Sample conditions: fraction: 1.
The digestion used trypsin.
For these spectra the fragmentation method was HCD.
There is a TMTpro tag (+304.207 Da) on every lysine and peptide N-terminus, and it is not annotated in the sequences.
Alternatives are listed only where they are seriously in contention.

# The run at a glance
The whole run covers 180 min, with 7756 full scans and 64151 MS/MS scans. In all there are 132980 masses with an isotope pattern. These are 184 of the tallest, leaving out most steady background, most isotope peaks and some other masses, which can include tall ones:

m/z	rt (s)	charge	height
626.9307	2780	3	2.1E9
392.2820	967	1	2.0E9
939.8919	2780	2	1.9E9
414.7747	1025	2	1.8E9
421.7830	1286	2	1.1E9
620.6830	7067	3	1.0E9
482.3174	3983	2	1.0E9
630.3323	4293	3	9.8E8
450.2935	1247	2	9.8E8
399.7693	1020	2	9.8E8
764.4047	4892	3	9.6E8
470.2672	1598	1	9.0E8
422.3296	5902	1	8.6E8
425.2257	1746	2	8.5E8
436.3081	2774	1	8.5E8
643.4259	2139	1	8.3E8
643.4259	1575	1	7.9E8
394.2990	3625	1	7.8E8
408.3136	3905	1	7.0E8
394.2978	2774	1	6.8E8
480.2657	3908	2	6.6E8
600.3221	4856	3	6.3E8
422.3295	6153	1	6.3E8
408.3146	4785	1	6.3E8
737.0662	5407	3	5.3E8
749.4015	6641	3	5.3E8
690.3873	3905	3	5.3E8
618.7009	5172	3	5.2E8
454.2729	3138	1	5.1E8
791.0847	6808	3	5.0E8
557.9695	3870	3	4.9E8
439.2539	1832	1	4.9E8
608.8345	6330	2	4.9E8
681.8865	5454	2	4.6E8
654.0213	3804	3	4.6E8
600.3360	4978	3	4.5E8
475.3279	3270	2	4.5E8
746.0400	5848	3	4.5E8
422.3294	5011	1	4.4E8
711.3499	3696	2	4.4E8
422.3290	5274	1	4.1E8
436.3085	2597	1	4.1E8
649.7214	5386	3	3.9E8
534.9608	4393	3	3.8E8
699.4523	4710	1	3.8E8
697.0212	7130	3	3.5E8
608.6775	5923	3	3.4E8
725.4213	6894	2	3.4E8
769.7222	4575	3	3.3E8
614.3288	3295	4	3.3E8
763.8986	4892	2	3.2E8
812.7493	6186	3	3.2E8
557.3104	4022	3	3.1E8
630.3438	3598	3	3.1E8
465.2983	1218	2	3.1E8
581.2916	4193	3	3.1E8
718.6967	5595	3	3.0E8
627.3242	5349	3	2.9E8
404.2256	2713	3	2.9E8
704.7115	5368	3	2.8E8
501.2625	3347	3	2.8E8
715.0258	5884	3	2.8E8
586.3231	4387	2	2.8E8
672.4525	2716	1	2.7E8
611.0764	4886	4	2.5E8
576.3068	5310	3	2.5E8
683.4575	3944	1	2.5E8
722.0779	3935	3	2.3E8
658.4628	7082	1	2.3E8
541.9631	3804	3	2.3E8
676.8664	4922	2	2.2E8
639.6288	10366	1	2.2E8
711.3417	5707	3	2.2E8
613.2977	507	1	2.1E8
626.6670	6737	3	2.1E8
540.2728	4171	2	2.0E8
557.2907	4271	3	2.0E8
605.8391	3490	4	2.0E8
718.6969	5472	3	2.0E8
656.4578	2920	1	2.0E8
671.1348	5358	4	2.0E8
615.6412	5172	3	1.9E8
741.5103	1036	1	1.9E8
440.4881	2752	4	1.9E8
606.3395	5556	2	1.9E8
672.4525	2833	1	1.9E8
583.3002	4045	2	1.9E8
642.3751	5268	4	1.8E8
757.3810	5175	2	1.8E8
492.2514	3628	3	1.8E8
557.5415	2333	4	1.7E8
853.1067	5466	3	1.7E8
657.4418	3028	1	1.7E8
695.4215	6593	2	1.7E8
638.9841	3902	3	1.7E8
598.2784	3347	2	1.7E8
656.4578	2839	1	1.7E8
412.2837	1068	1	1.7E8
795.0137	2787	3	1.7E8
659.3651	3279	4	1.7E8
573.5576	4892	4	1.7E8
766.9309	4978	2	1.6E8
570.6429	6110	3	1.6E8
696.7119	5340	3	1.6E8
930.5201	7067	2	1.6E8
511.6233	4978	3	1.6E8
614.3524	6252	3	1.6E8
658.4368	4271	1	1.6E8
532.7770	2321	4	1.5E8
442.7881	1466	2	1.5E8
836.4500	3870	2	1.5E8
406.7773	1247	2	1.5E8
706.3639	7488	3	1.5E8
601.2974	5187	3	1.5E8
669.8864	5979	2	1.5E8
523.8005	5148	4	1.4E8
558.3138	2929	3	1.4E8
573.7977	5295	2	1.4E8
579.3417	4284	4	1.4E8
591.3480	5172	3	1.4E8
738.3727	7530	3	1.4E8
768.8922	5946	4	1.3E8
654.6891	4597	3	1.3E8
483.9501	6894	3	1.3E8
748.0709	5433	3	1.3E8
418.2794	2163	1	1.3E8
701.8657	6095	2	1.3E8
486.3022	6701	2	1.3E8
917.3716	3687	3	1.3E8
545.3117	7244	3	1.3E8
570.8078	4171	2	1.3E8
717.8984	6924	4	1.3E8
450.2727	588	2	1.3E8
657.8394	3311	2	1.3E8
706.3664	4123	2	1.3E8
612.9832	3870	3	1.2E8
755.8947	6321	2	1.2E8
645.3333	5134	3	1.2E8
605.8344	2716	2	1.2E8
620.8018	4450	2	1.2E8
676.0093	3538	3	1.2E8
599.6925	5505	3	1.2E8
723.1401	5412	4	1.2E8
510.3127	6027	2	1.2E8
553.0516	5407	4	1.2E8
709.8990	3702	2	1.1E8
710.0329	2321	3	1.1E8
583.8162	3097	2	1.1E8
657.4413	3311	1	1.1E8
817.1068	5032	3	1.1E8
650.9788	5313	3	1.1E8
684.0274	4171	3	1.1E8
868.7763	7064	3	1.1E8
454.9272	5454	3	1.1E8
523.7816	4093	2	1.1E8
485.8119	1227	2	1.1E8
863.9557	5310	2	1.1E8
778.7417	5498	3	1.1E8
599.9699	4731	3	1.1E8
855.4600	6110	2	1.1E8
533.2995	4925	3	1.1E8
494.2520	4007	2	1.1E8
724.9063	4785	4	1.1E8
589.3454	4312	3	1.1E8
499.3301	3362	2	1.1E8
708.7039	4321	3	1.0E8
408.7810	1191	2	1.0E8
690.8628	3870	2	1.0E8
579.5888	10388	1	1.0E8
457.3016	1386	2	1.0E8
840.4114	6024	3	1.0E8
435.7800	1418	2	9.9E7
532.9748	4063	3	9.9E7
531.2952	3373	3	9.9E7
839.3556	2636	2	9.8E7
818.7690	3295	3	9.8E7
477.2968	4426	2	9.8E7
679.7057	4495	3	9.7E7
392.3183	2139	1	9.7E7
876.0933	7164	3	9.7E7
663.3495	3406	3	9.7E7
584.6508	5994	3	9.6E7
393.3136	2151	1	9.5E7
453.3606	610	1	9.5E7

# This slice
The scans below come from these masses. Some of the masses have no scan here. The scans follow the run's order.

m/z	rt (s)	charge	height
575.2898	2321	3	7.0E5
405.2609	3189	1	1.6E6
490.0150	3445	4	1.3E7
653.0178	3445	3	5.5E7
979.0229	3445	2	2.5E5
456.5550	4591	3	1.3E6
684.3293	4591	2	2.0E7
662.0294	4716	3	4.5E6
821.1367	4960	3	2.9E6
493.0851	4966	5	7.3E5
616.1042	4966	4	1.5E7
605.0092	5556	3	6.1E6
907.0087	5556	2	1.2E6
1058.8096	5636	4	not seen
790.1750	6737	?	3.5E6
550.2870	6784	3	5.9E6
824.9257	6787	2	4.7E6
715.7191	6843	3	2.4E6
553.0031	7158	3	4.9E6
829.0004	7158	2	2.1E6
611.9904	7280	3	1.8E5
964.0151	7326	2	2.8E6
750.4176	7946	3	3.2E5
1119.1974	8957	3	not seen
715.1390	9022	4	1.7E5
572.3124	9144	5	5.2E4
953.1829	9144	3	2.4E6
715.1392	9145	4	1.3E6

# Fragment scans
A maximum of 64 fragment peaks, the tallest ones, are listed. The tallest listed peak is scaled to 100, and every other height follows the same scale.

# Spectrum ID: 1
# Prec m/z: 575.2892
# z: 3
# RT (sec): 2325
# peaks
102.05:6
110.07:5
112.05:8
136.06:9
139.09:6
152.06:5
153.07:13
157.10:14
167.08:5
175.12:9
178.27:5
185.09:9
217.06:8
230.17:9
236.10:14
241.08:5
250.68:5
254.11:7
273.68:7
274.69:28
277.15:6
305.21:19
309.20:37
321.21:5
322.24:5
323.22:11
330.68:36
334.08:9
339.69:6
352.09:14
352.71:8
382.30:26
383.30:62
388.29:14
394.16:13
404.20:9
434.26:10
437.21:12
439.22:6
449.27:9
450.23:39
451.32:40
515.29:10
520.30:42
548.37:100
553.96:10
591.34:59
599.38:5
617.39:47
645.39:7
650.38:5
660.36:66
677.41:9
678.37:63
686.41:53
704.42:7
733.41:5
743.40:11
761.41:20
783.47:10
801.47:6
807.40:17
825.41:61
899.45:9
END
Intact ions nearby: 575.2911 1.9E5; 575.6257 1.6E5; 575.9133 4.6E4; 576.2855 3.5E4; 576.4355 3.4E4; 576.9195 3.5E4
Labelled peaks: internal PS-CO 157.10, internal PS-H2O 167.08, internal PS 185.09, y2++ 274.69, cleaved tag 305.21, y3-H3PO4++ 309.20, internal PSS[Phospho]-H2O 334.08, internal PSS[Phospho] 352.09, y4-H3PO4++ 352.71, b2+ 449.27, y5++ 450.23, y1+ 451.32, b3+ 520.30, y2+ 548.37, precursor-CH4SO+++ 553.96, b4+ 591.34, y3-H3PO4+ 617.39, a5+ 650.38, b5-H2O+ 660.36, b5+ 678.37, y4-H3PO4+ 704.42, b6-CH4SO+ 761.41, y5-H3PO4+ 801.47, b6-H2O+ 807.40, b6+ 825.41, y5+ 899.45
Top hit: SGAASM[Oxidation]PSS[Phospho]PK
Confidence: 98%
Could also be: -

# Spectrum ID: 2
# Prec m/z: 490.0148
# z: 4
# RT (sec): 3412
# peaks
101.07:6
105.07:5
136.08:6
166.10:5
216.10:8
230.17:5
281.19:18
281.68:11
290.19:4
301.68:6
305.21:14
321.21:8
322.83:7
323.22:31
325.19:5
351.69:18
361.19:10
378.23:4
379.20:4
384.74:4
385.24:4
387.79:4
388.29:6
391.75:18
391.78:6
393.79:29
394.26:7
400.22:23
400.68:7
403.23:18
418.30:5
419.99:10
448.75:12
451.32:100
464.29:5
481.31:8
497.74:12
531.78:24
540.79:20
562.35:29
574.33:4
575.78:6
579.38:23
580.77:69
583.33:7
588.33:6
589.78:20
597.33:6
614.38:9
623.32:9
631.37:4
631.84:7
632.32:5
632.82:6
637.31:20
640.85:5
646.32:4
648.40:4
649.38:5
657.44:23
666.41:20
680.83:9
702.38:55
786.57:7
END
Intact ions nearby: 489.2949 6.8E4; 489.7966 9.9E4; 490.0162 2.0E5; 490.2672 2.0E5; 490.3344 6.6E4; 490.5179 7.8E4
Labelled peaks: imm(Q) 101.07, internal SQ 216.10, y2-NH3++ 281.68, y2++ 290.19, cleaved tag 305.21, y3-NH3++ 325.19, b4-H3PO4++ 351.69, internal PPPS 379.20, b5-H3PO4++ 400.22, b4++ 400.68, b6-H3PO4++ 448.75, y1+ 451.32, b6++ 497.74, b8-H3PO4++ 540.79, y2-NH3+ 562.35, y2+ 579.38, b8-H2O++ 580.77, b8++ 589.78, b9-H3PO4++ 597.33, b9-H2O++ 637.31, b10-H3PO4++ 640.85, b9++ 646.32, y3-H2O+ 648.40, y3-NH3+ 649.38, y3+ 666.41, b10-H2O++ 680.83, b4-H3PO4+ 702.38
Top hit: DRGS[Phospho]PPPSLSQK
Confidence: 90%
Could also be: -

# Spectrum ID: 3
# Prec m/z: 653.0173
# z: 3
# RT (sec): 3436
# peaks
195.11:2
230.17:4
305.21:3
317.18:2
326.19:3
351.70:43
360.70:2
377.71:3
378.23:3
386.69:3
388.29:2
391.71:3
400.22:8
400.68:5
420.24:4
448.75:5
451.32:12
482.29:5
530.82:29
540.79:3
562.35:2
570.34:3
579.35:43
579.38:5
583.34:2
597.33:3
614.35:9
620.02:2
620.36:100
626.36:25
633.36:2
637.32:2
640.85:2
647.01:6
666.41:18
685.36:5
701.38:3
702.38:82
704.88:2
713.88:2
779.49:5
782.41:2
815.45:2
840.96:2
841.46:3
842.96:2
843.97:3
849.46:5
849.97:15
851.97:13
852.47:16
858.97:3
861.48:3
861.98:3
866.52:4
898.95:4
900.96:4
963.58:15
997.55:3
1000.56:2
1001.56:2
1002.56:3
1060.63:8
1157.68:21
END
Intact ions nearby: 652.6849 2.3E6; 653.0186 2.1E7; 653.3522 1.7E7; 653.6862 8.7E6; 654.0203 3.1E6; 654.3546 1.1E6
The same neutral mass as scan 2, in a different charge state and at about the same time. Recurring here: that scan's b4++, y1+, y2+ and y3+.
Labelled peaks: internal PP 195.11, cleaved tag 305.21, b3++ 317.18, b4-H3PO4++ 351.70, b5-H3PO4++ 400.22, b4++ 400.68, b1+ 420.24, b6-H3PO4++ 448.75, y1+ 451.32, y6++ 482.29, y7++ 530.82, b8-H3PO4++ 540.79, y2-NH3+ 562.35, y8-H2O++ 570.34, y8++ 579.35, y2+ 579.38, b9-H3PO4++ 597.33, precursor-H3PO4+++ 620.36, b3+ 633.36, b9-H2O++ 637.32, b10-H3PO4++ 640.85, precursor-H2O+++ 647.01, y3+ 666.41, b4-H3PO4+ 702.38, b11-H3PO4++ 704.88, y4+ 779.49, y5+ 866.52, y6+ 963.58, y7+ 1060.63, y8+ 1157.68
Top hit: DRGS[Phospho]PPPSLSQK
Confidence: 99%
Could also be: -

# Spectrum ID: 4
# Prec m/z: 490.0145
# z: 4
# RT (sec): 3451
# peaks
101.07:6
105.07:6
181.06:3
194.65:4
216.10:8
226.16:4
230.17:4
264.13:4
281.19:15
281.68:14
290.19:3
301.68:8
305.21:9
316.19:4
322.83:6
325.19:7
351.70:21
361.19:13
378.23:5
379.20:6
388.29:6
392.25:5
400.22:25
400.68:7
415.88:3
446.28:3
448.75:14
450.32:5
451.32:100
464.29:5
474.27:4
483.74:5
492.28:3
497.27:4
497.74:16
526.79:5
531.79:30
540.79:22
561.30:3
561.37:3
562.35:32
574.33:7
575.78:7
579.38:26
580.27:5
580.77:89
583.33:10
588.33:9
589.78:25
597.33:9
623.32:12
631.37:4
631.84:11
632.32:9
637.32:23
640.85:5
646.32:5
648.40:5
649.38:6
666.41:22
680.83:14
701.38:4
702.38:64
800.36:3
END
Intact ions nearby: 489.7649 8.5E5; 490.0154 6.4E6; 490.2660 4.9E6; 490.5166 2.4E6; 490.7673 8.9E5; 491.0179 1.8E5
The same neutral mass as scan 3, in a different charge state and at about the same time. Shared peaks include scan 3's b4++, y1+, y2+ and y3+.
Labelled peaks: imm(Q) 101.07, internal SQ 216.10, y1++ 226.16, y2-NH3++ 281.68, y2++ 290.19, cleaved tag 305.21, y3-NH3++ 325.19, b4-H3PO4++ 351.70, internal PPPS 379.20, a1+ 392.25, b5-H3PO4++ 400.22, b4++ 400.68, b6-H3PO4++ 448.75, y1+ 451.32, internal PPPSL 492.28, b7-H3PO4++ 497.27, b6++ 497.74, b8-H3PO4++ 540.79, y2-H2O+ 561.37, y2-NH3+ 562.35, y2+ 579.38, b8-H2O++ 580.77, b8++ 589.78, b9-H3PO4++ 597.33, b9-H2O++ 637.32, b10-H3PO4++ 640.85, b9++ 646.32, y3-H2O+ 648.40, y3-NH3+ 649.38, y3+ 666.41, b10-H2O++ 680.83, b4-H3PO4+ 702.38, b4+ 800.36
Top hit: DRGS[Phospho]PPPSLSQK
Confidence: 90%
Could also be: -

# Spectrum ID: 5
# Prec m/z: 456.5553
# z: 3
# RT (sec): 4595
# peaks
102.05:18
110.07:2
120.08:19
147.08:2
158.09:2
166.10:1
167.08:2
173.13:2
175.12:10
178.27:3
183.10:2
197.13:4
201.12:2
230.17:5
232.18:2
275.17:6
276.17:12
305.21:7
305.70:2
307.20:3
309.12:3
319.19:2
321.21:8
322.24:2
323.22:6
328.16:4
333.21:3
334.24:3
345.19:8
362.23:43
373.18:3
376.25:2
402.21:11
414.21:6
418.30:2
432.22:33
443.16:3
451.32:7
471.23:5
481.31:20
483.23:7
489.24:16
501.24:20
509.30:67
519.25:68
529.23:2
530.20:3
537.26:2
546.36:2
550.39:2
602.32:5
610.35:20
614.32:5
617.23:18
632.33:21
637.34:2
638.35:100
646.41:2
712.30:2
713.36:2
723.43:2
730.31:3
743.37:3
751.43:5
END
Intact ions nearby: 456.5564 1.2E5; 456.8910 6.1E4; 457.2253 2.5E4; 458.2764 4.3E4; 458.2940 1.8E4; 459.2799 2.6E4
Labelled peaks: imm(E) 102.05, imm(F) 120.08, y1-NH3+ 158.09, internal LS-CO 173.13, y1+ 175.12, internal LS 201.12, y2+ 276.17, cleaved tag 305.21, y5++ 309.12, a1+ 334.24, y3-H3PO4+ 345.19, b1+ 362.23, y4-H3PO4+ 432.22, y3+ 443.16, a2+ 481.31, b2+ 509.30, y5-H3PO4+ 519.25, y4+ 530.20, a3+ 610.35, y5+ 617.23, y6-H3PO4+ 632.33, b3+ 638.35, y6-H2O+ 712.30, a4+ 723.43, y6+ 730.31, b4+ 751.43
Top hit: GFELSSS[Phospho]TR
Confidence: 90%
Could also be: -

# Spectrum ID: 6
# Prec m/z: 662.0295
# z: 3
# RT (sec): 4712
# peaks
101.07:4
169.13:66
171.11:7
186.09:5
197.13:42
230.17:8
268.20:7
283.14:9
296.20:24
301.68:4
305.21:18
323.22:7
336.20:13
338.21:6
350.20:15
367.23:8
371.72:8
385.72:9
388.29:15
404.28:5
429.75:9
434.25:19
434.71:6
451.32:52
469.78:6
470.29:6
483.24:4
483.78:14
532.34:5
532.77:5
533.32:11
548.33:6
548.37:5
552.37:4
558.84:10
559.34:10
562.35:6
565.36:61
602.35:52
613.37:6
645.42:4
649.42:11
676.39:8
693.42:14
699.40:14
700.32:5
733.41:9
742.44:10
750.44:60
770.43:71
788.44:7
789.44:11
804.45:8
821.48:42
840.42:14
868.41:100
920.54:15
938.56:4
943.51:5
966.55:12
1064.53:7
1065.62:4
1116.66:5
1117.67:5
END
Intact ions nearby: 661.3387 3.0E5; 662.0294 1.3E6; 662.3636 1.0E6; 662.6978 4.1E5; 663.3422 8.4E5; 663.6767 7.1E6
Labelled peaks: imm(Q) 101.07, internal PV-CO 169.13, internal VA 171.11, internal GQ 186.09, internal PV 197.13, internal PVV 296.20, cleaved tag 305.21, internal APVV 367.23, b1+ 434.25, y1+ 451.32, b2+ 533.32, y2-NH3+ 548.33, y8++ 558.84, y8++ M+1 559.34, y2+ 565.36, b3-H3PO4+ 602.35, y3-NH3+ 676.39, y3+ 693.42, b4-H3PO4+ 699.40, b3+ 700.32, y4-NH3+ 733.41, y4+ 750.44, b5-H3PO4+ 770.43, y5-NH3+ 804.45, y5+ 821.48, a5+ 840.42, b5+ 868.41, y6+ 920.54, b7-H3PO4+ 966.55, b7+ 1064.53, b8-H3PO4+ 1065.62, y8+ 1116.66, y8+ M+1 1117.67
Top hit: EVS[Phospho]PAPVVAGQNK
Confidence: 99%
Could also be: -

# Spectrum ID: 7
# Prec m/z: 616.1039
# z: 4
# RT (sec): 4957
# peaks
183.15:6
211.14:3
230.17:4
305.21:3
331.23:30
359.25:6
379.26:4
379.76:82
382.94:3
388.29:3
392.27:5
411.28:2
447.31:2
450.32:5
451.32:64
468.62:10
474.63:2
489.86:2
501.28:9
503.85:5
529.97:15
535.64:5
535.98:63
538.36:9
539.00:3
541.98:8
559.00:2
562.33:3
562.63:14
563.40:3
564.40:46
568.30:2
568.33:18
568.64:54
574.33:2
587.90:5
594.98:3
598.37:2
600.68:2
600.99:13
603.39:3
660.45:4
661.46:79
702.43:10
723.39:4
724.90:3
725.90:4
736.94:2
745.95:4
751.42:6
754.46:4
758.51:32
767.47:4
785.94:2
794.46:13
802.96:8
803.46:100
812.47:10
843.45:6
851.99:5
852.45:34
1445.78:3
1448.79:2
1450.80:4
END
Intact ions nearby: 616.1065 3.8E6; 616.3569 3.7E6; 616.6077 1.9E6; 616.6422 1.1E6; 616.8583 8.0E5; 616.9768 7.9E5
Labelled peaks: internal PL-CO 183.15, internal PL 211.14, cleaved tag 305.21, y3++ 331.23, y4++ 379.76, b2++ 447.31, y1+ 451.32, b8+++ 501.28, b3++ 503.85, b4-H3PO4++ 538.36, y2+ 564.40, b10+++ 568.64, b5-H3PO4++ 587.90, b11+++ 600.99, y3+ 661.46, b8-H3PO4++ 702.43, b9-H3PO4++ 745.95, b8++ 751.42, y4+ 758.51, b10-H3PO4++ 803.46, b10-H2O++ 843.45, b11-H3PO4++ 851.99, b10++ 852.45
Top hit: RKLS[Phospho]VGGDSDPPLK
Confidence: 98%
Could also be: -

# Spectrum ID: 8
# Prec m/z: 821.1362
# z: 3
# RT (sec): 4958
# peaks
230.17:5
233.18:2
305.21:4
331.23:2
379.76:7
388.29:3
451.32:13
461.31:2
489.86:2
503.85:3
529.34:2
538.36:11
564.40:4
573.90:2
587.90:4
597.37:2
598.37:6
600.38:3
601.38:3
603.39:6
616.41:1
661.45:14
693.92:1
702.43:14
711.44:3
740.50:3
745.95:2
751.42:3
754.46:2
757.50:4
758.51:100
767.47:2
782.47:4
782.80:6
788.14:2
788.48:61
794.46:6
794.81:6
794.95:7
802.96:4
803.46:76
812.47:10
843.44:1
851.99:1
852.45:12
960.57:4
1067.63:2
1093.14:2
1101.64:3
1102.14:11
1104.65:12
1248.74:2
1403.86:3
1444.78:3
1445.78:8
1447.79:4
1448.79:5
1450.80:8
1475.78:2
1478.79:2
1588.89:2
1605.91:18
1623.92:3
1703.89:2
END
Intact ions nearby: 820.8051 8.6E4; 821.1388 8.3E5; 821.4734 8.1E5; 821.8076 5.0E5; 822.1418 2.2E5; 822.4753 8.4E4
The same neutral mass as scan 7, at another charge and at about the same time. The peaks in common include scan 7's b8++, b10++, y1+, y2+, y3+, y3++, y4+ and y4++.
Labelled peaks: cleaved tag 305.21, y3++ 331.23, y4++ 379.76, y1+ 451.32, b1+ 461.31, b3++ 503.85, b4-H3PO4++ 538.36, y2+ 564.40, b5-H3PO4++ 587.90, b6-H3PO4++ 616.41, y3+ 661.45, b8-H3PO4++ 702.43, y4-H2O+ 740.50, b9-H3PO4++ 745.95, b8++ 751.42, y4+ 758.51, precursor-H3PO4+++ 788.48, b10-H3PO4++ 803.46, b10-H2O++ 843.44, b11-H3PO4++ 851.99, b10++ 852.45, y6+ 960.57, b8-H3PO4+ 1403.86, b10-H3PO4+ 1605.91, b10+ 1703.89
Top hit: RKLS[Phospho]VGGDSDPPLK
Confidence: 99%
Could also be: -

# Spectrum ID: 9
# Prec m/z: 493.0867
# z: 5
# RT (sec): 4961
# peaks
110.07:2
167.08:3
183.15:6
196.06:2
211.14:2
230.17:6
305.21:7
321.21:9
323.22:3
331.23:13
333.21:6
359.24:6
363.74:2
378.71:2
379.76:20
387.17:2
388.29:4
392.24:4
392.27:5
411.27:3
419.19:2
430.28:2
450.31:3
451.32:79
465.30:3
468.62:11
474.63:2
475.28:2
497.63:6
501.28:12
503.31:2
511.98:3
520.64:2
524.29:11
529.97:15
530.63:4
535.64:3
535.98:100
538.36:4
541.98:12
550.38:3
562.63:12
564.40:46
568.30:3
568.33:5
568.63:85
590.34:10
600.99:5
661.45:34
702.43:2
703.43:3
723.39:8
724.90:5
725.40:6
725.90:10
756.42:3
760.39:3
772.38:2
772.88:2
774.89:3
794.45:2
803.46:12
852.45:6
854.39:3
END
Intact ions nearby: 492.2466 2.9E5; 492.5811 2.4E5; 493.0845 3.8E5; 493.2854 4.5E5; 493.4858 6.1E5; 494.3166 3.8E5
The same neutral mass as scan 8, in a different charge state and at about the same time. Shared peaks include scan 8's b10++, y1+, y2+, y3+, y3++ and y4++.
Labelled peaks: internal PL-CO 183.15, internal PL 211.14, cleaved tag 305.21, y3++ 331.23, y4++ 379.76, y1+ 451.32, b8+++ 501.28, b4-H3PO4++ 538.36, y2+ 564.40, b10+++ 568.63, b11+++ 600.99, y3+ 661.45, b8-H3PO4++ 702.43, b10-H3PO4++ 803.46, b10++ 852.45
Top hit: RKLS[Phospho]VGGDSDPPLK
Confidence: 70%
Could also be: another sequence or form, 30%

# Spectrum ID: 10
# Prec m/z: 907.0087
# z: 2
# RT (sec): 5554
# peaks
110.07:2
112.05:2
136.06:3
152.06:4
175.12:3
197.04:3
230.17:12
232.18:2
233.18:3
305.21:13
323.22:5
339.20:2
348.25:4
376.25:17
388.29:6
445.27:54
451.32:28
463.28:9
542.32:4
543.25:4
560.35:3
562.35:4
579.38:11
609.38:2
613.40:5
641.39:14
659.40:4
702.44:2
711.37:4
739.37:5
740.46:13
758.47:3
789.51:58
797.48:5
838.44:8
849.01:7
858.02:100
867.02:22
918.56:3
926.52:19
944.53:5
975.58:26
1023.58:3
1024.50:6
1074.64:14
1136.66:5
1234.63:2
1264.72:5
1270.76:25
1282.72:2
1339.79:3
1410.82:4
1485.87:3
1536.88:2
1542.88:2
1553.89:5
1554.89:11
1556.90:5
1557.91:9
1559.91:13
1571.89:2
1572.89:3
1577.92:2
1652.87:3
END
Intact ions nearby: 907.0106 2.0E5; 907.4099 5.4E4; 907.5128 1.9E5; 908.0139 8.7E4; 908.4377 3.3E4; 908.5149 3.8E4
Labelled peaks: cleaved tag 305.21, internal PLQ 339.20, a1+ 348.25, b1+ 376.25, b2-H3PO4+ 445.27, y1+ 451.32, b3-H3PO4+ 542.32, b2+ 543.25, y2-NH3+ 562.35, y2+ 579.38, b4-H3PO4+ 641.39, a4+ 711.37, b4+ 739.37, b5-H3PO4+ 740.46, y4+ 789.51, b6-H3PO4+ 797.48, b5+ 838.44, precursor-H3PO4++ 858.02, y5+ 918.56, b7-H3PO4+ 926.52, y6+ 975.58, b8-H3PO4+ 1023.58, b7+ 1024.50, y7+ 1074.64, b9-H3PO4+ 1136.66, b9+ 1234.63, b10-H3PO4+ 1264.72, y9+ 1270.76, y10-H3PO4+ 1339.79
Top hit: AS[Phospho]PVVGEPLQK
Confidence: 99%
Could also be: -

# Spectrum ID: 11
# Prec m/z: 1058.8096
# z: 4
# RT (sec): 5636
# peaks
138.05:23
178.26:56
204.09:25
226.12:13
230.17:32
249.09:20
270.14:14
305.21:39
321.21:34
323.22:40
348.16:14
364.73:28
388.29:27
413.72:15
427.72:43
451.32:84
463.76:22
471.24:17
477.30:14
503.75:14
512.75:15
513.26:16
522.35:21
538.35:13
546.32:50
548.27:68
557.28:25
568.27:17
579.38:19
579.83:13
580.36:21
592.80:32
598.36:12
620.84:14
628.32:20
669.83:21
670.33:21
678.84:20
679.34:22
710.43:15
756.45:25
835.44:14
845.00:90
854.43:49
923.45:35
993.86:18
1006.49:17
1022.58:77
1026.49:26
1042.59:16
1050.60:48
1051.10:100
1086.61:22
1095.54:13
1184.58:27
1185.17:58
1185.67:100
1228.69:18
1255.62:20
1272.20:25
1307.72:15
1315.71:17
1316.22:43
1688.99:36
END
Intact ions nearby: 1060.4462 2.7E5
Labelled peaks: internal PAT 270.14, cleaved tag 305.21, internal TM[Oxidation]V 348.16, y1+ 451.32, b2+ 477.30, y2+ 522.35, b3-H3PO4+ 546.32, internal PATPSN 568.27, y4+ 710.43, b5-H3PO4+ 756.45, y10++ 845.00, b5+ 854.43, b6-H2O+ 923.45, y7+ 1022.58, y14++ 1050.60, y14++ M+1 1051.10, b9-H3PO4+ 1086.61, b8-H2O+ 1095.54, b9+ 1184.58, y17++ 1185.17, y17++ M+1 1185.67, y18++ 1228.69, b10+ 1255.62, y19++ 1272.20, y20++ 1315.71, y20++ M+1 1316.22, y10+ 1688.99
Top hit: TAS[Phospho]PLSTAAATM[Oxidation]VSSSPATPSNIPHKPSQSTAK
Confidence: 90%
Could also be: -

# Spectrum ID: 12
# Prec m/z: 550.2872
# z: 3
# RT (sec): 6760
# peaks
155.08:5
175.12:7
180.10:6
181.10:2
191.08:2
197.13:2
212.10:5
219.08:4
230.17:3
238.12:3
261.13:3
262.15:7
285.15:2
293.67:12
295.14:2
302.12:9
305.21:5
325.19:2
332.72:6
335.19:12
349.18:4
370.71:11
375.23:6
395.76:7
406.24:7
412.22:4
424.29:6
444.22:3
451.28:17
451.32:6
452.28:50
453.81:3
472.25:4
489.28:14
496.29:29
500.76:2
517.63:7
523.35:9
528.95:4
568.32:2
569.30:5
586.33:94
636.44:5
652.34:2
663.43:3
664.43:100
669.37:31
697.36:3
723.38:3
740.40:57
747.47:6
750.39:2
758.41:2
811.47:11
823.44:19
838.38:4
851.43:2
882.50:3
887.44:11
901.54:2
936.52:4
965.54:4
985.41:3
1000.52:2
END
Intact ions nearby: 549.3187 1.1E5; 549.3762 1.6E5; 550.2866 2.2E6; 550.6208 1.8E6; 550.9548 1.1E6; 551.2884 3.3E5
Labelled peaks: y1+ 175.12, internal M[Oxidation]A-CO 191.08, internal PN 212.10, internal M[Oxidation]A 219.08, internal LM[Oxidation] 261.13, y2+ 262.15, y5-NH3++ 285.15, y5++ 293.67, cleaved tag 305.21, internal PNL 325.19, y6-H3PO4++ 335.19, y7-H3PO4++ 370.71, y3+ 375.23, a1+ 424.29, y8-H3PO4++ 444.22, b1+ 452.28, y4-NH3+ 472.25, y4+ 489.28, y9-H3PO4++ 500.76, precursor-H3PO4+++ 517.63, a2+ 523.35, precursor-CH4SO+++ 528.95, y5-H2O+ 568.32, y5-NH3+ 569.30, y5+ 586.33, a3+ 636.44, b3+ 664.43, y6-H3PO4+ 669.37, y7-H3PO4+ 740.40, b4-CH4SO+ 747.47, b4+ 811.47, y7+ 838.38, b5+ 882.50, y8-H3PO4+ 887.44, b6-H3PO4+ 965.54, y8+ 985.41, y9-H3PO4+ 1000.52
Top hit: FVLM[Oxidation]AT[Phospho]PNLSR
Confidence: 99%
Could also be: -

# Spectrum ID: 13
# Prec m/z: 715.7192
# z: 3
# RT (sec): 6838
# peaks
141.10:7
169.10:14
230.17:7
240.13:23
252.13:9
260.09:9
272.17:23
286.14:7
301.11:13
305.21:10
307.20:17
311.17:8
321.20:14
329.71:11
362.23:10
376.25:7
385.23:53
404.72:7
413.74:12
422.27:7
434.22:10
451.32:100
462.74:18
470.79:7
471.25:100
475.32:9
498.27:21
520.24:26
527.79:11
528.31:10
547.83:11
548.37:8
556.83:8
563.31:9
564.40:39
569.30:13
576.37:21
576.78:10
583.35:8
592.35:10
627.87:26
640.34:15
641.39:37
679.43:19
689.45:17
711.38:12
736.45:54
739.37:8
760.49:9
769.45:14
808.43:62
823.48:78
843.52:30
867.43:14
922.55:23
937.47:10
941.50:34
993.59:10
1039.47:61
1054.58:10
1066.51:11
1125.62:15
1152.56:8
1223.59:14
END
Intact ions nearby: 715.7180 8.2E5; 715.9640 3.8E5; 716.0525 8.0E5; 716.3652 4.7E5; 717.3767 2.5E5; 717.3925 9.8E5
Labelled peaks: internal SGD 260.09, internal GDL 286.14, internal QGD 301.11, cleaved tag 305.21, b1+ 362.23, y1+ 451.32, b3-H3PO4+ 528.31, y2+ 564.40, b4-H3PO4+ 641.39, y3+ 679.43, a4+ 711.38, y4+ 736.45, b4+ 739.37, b5-H3PO4+ 769.45, y5+ 823.48, b5+ 867.43, y6+ 922.55, b7-H3PO4+ 941.50, y7+ 993.59, b7+ 1039.47, b8-H3PO4+ 1054.58, b9-H3PO4+ 1125.62, b8+ 1152.56, b9+ 1223.59
Top hit: GPS[Phospho]LQGDLAVSGDIK
Confidence: 98%
Could also be: -

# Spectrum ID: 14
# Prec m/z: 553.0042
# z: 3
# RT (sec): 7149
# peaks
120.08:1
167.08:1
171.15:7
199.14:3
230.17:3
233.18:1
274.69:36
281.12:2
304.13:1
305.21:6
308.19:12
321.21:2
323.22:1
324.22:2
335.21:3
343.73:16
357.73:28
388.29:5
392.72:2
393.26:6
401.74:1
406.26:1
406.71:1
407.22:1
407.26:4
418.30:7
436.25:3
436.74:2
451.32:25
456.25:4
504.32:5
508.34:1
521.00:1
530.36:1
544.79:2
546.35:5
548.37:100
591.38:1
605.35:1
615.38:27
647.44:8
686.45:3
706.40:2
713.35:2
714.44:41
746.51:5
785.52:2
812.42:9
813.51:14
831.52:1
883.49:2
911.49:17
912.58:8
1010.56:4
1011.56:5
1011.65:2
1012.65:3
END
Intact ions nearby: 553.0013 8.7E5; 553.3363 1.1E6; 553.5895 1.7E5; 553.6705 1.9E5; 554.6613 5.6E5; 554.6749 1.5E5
Labelled peaks: internal VV-CO 171.15, internal VV 199.14, y2++ 274.69, cleaved tag 305.21, y3++ 324.22, b1+ 418.30, y1+ 451.32, y2-H2O+ 530.36, b2+ 546.35, y2+ 548.37, b3-H3PO4+ 615.38, y3+ 647.44, b3+ 713.35, b4-H3PO4+ 714.44, y4+ 746.51, b4+ 812.42, b5-H3PO4+ 813.51, a5+ 883.49, b5+ 911.49, b6-H3PO4+ 912.58, b6+ 1010.56, b6+ M+1 1011.56, b7-H3PO4+ 1011.65, b7-H3PO4+ M+1 1012.65
Top hit: LQS[Phospho]VVVVPK
Confidence: 99%
Could also be: -

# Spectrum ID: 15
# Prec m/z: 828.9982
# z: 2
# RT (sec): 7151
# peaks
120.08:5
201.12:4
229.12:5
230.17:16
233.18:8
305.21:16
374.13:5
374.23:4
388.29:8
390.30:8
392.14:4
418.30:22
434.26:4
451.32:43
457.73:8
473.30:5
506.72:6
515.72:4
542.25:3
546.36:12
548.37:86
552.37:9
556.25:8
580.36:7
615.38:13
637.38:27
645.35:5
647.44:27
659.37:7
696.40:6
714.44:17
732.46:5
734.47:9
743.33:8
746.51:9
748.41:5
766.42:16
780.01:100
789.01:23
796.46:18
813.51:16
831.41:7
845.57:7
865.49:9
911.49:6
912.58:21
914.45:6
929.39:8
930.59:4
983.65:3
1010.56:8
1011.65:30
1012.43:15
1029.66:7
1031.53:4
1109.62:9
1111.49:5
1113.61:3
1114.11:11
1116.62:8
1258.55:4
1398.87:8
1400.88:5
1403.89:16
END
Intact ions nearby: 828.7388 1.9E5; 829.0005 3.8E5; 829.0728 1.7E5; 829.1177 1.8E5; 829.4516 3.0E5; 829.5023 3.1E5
Same neutral mass as scan 14, in a different charge state and at about the same time. The peaks in common include that scan's b1+, b2+, b5+, b6+, y1+, y2+, y3+ and y4+.
Labelled peaks: cleaved tag 305.21, a1+ 390.30, b1+ 418.30, y1+ 451.32, b2+ 546.36, y2+ 548.37, b3-H3PO4+ 615.38, y3+ 647.44, b4-H3PO4+ 714.44, y4+ 746.51, precursor-H3PO4++ 780.01, b5-H3PO4+ 813.51, y5+ 845.57, b5+ 911.49, b6-H3PO4+ 912.58, b6+ 1010.56, b7-H3PO4+ 1011.65, b7+ 1109.62
Top hit: LQS[Phospho]VVVVPK
Confidence: 99%
Could also be: -

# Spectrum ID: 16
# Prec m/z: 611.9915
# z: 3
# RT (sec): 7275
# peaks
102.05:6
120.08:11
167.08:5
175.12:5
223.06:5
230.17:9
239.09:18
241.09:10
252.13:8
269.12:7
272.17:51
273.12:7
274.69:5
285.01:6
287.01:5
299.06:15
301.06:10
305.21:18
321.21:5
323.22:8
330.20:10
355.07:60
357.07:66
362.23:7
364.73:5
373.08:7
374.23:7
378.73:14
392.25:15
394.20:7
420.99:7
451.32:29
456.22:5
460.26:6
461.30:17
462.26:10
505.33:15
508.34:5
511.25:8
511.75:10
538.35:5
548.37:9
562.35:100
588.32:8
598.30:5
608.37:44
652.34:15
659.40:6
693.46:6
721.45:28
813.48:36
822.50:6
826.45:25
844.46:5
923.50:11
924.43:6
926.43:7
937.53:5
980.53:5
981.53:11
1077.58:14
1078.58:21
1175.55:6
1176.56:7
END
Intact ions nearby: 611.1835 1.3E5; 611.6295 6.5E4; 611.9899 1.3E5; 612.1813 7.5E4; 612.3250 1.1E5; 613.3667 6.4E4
Labelled peaks: imm(F) 120.08, y1+ 175.12, internal GPP 252.13, y2+ 272.17, cleaved tag 305.21, b1+ 392.25, internal PPFN 456.22, y8-H3PO4++ 462.26, b2+ 505.33, y8++ 511.25, y8++ M+1 511.75, b3+ 562.35, b4+ 659.40, b6+ 813.48, y7-H3PO4+ 826.45, y8-H3PO4+ 923.50, y7+ 924.43, y9-H3PO4+ 980.53, y10-H3PO4+ 1077.58, y10+ 1175.55, y10+ M+1 1176.56
Top hit: SLGPPGPPFNIT[Phospho]PR
Confidence: 95%
Could also be: -

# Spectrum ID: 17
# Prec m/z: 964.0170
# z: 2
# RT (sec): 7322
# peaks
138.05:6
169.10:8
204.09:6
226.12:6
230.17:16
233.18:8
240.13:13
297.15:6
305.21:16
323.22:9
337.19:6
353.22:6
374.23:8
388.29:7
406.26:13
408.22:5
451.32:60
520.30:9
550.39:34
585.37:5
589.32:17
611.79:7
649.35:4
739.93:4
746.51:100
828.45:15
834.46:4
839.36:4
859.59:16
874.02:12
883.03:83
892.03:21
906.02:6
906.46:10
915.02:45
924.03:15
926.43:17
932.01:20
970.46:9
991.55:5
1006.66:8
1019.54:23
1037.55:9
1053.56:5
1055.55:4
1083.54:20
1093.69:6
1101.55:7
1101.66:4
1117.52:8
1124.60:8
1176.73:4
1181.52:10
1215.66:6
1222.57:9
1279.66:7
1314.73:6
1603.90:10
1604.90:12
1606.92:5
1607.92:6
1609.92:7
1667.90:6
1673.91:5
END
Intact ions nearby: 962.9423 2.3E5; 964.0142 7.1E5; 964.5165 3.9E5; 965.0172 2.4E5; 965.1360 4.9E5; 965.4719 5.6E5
Labelled peaks: cleaved tag 305.21, b1+ 406.26, y1+ 451.32, b2+ 520.30, y2+ 550.39, b3-H3PO4+ 589.32, y4+ 746.51, y5+ 859.59, precursor-H3PO4++ 915.02, precursor-CH4SO++ 932.01, b6-H3PO4+ 970.46, y6+ 1006.66, b7-H3PO4+ 1083.54, y7+ 1093.69, b7-CH4SO+ 1117.52, y8-CH4SO+ 1176.73, b7+ 1181.52, b9-H3PO4+ 1279.66
Top hit: TNS[Phospho]M[Oxidation]SFLPVVK
Confidence: 98%
Could also be: -

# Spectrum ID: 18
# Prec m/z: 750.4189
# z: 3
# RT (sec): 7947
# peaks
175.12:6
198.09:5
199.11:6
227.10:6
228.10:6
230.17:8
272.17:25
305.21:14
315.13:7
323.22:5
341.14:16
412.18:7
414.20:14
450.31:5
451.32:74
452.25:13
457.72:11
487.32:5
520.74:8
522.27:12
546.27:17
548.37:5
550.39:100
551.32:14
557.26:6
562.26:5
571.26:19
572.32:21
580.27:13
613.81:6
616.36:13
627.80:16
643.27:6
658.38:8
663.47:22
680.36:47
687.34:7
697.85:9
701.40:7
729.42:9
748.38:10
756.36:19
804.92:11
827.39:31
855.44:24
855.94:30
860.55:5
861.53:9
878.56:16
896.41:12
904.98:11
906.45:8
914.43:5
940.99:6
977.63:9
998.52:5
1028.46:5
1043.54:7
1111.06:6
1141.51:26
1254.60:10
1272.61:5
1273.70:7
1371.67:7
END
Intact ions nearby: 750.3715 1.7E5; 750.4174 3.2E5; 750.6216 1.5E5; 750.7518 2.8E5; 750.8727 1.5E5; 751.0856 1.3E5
Labelled peaks: cleaved tag 305.21, y1+ 451.32, y2+ 550.39, b4+ 643.27, b5-H3PO4+ 658.38, y3+ 663.47, b6-H3PO4+ 729.42, b5+ 756.36, b6+ 827.39, y5-H2O+ 860.55, y5-NH3+ 861.53, y5+ 878.56, b7-H2O+ 896.41, b7+ 914.43, y6+ 977.63, b10-H2O+ 1141.51, b11-H2O+ 1254.60, b11+ 1272.61, b12-H3PO4+ 1273.70, b12+ 1371.67
Top hit: GS[Phospho]GGLASSGTLVQSIVK
Confidence: 95%
Could also be: -

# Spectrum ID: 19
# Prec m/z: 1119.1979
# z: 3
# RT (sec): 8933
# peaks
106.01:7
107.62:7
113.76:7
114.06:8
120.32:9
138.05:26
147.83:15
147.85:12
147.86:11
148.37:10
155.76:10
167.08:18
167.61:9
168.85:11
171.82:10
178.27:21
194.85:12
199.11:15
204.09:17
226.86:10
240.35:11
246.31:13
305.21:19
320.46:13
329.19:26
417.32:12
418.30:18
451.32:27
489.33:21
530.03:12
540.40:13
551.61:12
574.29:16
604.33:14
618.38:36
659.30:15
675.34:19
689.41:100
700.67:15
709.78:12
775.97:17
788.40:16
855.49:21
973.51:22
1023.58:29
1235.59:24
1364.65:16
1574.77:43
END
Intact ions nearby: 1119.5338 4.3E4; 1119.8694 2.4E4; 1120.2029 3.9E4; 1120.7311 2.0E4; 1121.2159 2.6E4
Labelled peaks: internal PT 199.11, cleaved tag 305.21, y3+ 329.19, b1+ 418.30, b2+ 489.33, y6+ 574.29, b3+ 618.38, internal PLEDFG 659.30, y7+ 675.34, b4+ 689.41, b6-H3PO4+ 855.49, y10+ 973.51, b8-H3PO4+ 1023.58, y12+ 1235.59, y13+ 1364.65, y15+ 1574.77
Top hit: LAEAPS[Phospho]PAPTPS[Phospho]PTPLEDFGLQTSASPGR
Confidence: 35%
Could also be: LAEAPS[Phospho]PAPTPSPT[Phospho]PLEDFGLQTSASPGR, 30%; LAEAPS[Phospho]PAPT[Phospho]PSPTPLEDFGLQTSASPGR, 20%
Positional isomers that this scan does not fully resolve.

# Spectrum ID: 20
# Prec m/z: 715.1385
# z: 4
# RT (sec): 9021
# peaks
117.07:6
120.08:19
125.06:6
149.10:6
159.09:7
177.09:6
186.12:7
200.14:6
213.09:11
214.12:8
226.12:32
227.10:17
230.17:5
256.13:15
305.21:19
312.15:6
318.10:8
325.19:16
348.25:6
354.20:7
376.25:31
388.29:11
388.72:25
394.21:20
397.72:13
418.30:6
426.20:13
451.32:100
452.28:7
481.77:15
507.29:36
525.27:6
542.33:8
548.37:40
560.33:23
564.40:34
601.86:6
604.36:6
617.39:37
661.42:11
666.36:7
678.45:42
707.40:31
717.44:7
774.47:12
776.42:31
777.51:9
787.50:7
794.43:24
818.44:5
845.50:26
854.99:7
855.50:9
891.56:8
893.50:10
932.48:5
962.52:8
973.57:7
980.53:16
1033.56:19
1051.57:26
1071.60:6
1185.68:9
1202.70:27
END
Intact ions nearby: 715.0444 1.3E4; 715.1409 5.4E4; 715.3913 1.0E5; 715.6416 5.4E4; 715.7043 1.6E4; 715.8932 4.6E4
Labelled peaks: imm(F) 120.08, internal VN-CO 186.12, internal PD 213.09, internal VN 214.12, internal PQ 226.12, internal SAP 256.13, cleaved tag 305.21, internal PDV 312.15, internal PQV 325.19, a1+ 348.25, b1+ 376.25, internal PDVN 426.20, y1+ 451.32, internal PDVNV 525.27, b3-H2O+ 542.33, b3+ 560.33, y2+ 564.40, y8++ 601.86, y3-NH3+ 661.42, y3+ 678.45, b4+ 707.40, b5-H2O+ 776.42, y4+ 777.51, b5+ 794.43, y13-H3PO4++ 854.99, y13-H3PO4++ M+1 855.50, y5+ 891.56, b6+ 893.50, b7-H2O+ 962.52, b7+ 980.53, b8-H2O+ 1033.56, b8+ 1051.57, y8-NH3+ 1185.68, y8+ 1202.70
Top hit: APSFSVSAPQVS[Phospho]IPDVNVNLK
Confidence: 98%
Could also be: -

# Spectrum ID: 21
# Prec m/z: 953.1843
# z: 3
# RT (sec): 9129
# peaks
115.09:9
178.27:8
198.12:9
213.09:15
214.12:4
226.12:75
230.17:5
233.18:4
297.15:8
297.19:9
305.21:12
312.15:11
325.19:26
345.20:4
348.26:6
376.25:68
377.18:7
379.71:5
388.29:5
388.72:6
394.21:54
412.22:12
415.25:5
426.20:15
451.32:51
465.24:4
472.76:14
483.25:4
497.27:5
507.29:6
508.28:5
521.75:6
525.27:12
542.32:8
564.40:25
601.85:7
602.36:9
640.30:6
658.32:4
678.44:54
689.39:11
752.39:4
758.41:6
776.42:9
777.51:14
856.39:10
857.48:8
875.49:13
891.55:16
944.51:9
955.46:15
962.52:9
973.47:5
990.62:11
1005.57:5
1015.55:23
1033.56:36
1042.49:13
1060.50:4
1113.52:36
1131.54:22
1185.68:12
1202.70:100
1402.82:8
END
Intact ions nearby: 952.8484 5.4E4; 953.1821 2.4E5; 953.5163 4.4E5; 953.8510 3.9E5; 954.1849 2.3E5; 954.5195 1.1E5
Same neutral mass as scan 20, at another charge, but 2 min later. A modification may sit on another residue here, which would move the fragments between the two sites. Shared peaks include scan 20's b1+, y1+, y2+, y3+, y4+, y5+, y8+ and y8++.
Labelled peaks: internal PQ-CO 198.12, internal PD 213.09, internal VN 214.12, internal PQ 226.12, internal APQ 297.15, cleaved tag 305.21, internal PDV 312.15, internal PQV 325.19, a1+ 348.26, b1+ 376.25, internal PQVS 412.22, internal PDVN 426.20, y1+ 451.32, internal PDVNV 525.27, b3-H3PO4+ 542.32, y2+ 564.40, y8++ 601.85, y8++ M+1 602.36, b3+ 640.30, y3+ 678.44, b4-H3PO4+ 689.39, b5-H3PO4+ 776.42, y4+ 777.51, b5-H2O+ 856.39, b6-H3PO4+ 875.49, y5+ 891.55, b6-H2O+ 955.46, b7-H3PO4+ 962.52, b6+ 973.47, y6+ 990.62, b8-H3PO4+ 1033.56, b7-H2O+ 1042.49, b7+ 1060.50, b8-H2O+ 1113.52, b8+ 1131.54, y8-NH3+ 1185.68, y8+ 1202.70, y10+ 1402.82
Top hit: APS[Phospho]FSVSAPQVSIPDVNVNLK
Confidence: 98%
Could also be: -

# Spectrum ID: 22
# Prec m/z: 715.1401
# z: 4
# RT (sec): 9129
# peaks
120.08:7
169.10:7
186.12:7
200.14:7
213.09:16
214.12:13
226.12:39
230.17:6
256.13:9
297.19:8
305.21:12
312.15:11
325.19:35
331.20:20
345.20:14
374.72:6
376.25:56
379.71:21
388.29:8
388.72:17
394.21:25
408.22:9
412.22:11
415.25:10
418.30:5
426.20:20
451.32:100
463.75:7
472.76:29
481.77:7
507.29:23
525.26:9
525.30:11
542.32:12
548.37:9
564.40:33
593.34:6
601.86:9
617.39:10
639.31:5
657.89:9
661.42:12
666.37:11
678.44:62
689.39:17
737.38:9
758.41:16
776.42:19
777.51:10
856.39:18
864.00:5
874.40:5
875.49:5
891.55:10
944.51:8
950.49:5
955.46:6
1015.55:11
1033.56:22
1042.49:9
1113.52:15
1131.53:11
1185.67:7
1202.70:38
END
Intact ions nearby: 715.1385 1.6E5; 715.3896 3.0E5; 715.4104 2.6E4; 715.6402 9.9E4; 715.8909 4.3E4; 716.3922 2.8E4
The same neutral mass as scan 21, at another charge and at about the same time. The peaks in common include that scan's b8+, y1+, y2+, y3+, y4+, y5+, y8+ and y8++.
Labelled peaks: imm(F) 120.08, internal AP 169.10, internal VN-CO 186.12, internal PD 213.09, internal VN 214.12, internal PQ 226.12, internal SAP 256.13, cleaved tag 305.21, internal PDV 312.15, internal PQV 325.19, b1+ 376.25, internal PQVS 412.22, internal PDVN 426.20, y1+ 451.32, internal PDVNV 525.26, internal PQVSI 525.30, b3-H3PO4+ 542.32, y2+ 564.40, y8-NH3++ 593.34, y8++ 601.86, internal PDVNVN 639.31, y3-NH3+ 661.42, y3+ 678.44, b4-H3PO4+ 689.39, b5-H3PO4+ 776.42, y4+ 777.51, b5-H2O+ 856.39, y13++ 864.00, b5+ 874.40, b6-H3PO4+ 875.49, y5+ 891.55, b6-H2O+ 955.46, b8-H3PO4+ 1033.56, b7-H2O+ 1042.49, b8-H2O+ 1113.52, b8+ 1131.53, y8-NH3+ 1185.67, y8+ 1202.70
Top hit: APS[Phospho]FSVSAPQVSIPDVNVNLK
Confidence: 98%
Could also be: -

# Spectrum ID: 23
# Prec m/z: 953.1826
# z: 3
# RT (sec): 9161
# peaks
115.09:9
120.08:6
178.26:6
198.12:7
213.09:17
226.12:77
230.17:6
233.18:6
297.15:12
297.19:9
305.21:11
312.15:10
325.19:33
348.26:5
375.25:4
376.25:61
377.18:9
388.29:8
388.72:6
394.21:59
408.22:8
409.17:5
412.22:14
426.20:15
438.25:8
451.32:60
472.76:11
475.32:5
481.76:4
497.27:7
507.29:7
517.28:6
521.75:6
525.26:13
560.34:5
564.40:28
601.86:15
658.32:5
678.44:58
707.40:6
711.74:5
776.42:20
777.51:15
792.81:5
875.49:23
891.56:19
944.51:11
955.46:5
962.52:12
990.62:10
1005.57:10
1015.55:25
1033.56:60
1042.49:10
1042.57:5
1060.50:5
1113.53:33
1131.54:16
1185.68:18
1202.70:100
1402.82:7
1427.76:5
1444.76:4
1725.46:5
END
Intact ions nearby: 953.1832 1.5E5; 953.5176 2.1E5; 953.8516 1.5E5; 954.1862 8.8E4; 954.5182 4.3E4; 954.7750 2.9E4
The same neutral mass as scan 20, at another charge, but 2 min later. A modification may sit on another residue here, which would move the fragments between the two sites. Shared peaks include scan 20's b4+, y1+, y2+, y3+, y4+, y5+, y8+ and y8++.
Labelled peaks: imm(F) 120.08, internal PQ-CO 198.12, internal PD 213.09, internal PQ 226.12, internal APQ 297.15, cleaved tag 305.21, internal PDV 312.15, internal PQV 325.19, a1+ 348.26, b1+ 376.25, internal PQVS 412.22, internal PDVN 426.20, y1+ 451.32, internal PDVNV 525.26, b3+ 560.34, y2+ 564.40, y8++ 601.86, y3+ 678.44, b4+ 707.40, b5-H3PO4+ 776.42, y4+ 777.51, b6-H3PO4+ 875.49, y5+ 891.56, b6-H2O+ 955.46, b7-H3PO4+ 962.52, y6+ 990.62, b8-H3PO4+ 1033.56, b7-H2O+ 1042.49, b7+ 1060.50, b8-H2O+ 1113.53, b8+ 1131.54, y8-NH3+ 1185.68, y8+ 1202.70, y10+ 1402.82
Top hit: APSFS[Phospho]VSAPQVSIPDVNVNLK
Confidence: 99%
Could also be: -

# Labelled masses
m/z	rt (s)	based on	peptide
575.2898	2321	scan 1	SGAASM[Oxidation]PSS[Phospho]PK
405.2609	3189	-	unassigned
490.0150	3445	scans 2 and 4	DRGS[Phospho]PPPSLSQK
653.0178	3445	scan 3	DRGS[Phospho]PPPSLSQK
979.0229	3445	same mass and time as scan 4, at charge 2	DRGS[Phospho]PPPSLSQK
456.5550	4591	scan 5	GFELSSS[Phospho]TR
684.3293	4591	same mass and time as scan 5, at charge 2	GFELSSS[Phospho]TR
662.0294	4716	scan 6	EVS[Phospho]PAPVVAGQNK
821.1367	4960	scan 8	RKLS[Phospho]VGGDSDPPLK
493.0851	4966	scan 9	RKLS[Phospho]VGGDSDPPLK (uncertain)
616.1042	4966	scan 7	RKLS[Phospho]VGGDSDPPLK
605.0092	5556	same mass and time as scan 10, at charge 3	AS[Phospho]PVVGEPLQK
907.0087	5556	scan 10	AS[Phospho]PVVGEPLQK
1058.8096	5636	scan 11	TAS[Phospho]PLSTAAATM[Oxidation]VSSSPATPSNIPHKPSQSTAK
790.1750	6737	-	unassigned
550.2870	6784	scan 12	FVLM[Oxidation]AT[Phospho]PNLSR
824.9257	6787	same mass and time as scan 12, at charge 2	FVLM[Oxidation]AT[Phospho]PNLSR
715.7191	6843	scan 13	GPS[Phospho]LQGDLAVSGDIK
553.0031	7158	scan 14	LQS[Phospho]VVVVPK
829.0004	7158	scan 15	LQS[Phospho]VVVVPK
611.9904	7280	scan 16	SLGPPGPPFNIT[Phospho]PR
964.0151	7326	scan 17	TNS[Phospho]M[Oxidation]SFLPVVK
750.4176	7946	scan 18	GS[Phospho]GGLASSGTLVQSIVK
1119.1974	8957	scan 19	LAEAPS[Phospho]PAPTPS[Phospho]PTPLEDFGLQTSASPGR (site uncertain)
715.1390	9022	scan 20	APSFSVSAPQVS[Phospho]IPDVNVNLK
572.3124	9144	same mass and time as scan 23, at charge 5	APSFS[Phospho]VSAPQVSIPDVNVNLK
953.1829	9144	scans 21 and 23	APSFS[Phospho]VSAPQVSIPDVNVNLK
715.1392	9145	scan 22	APS[Phospho]FSVSAPQVSIPDVNVNLK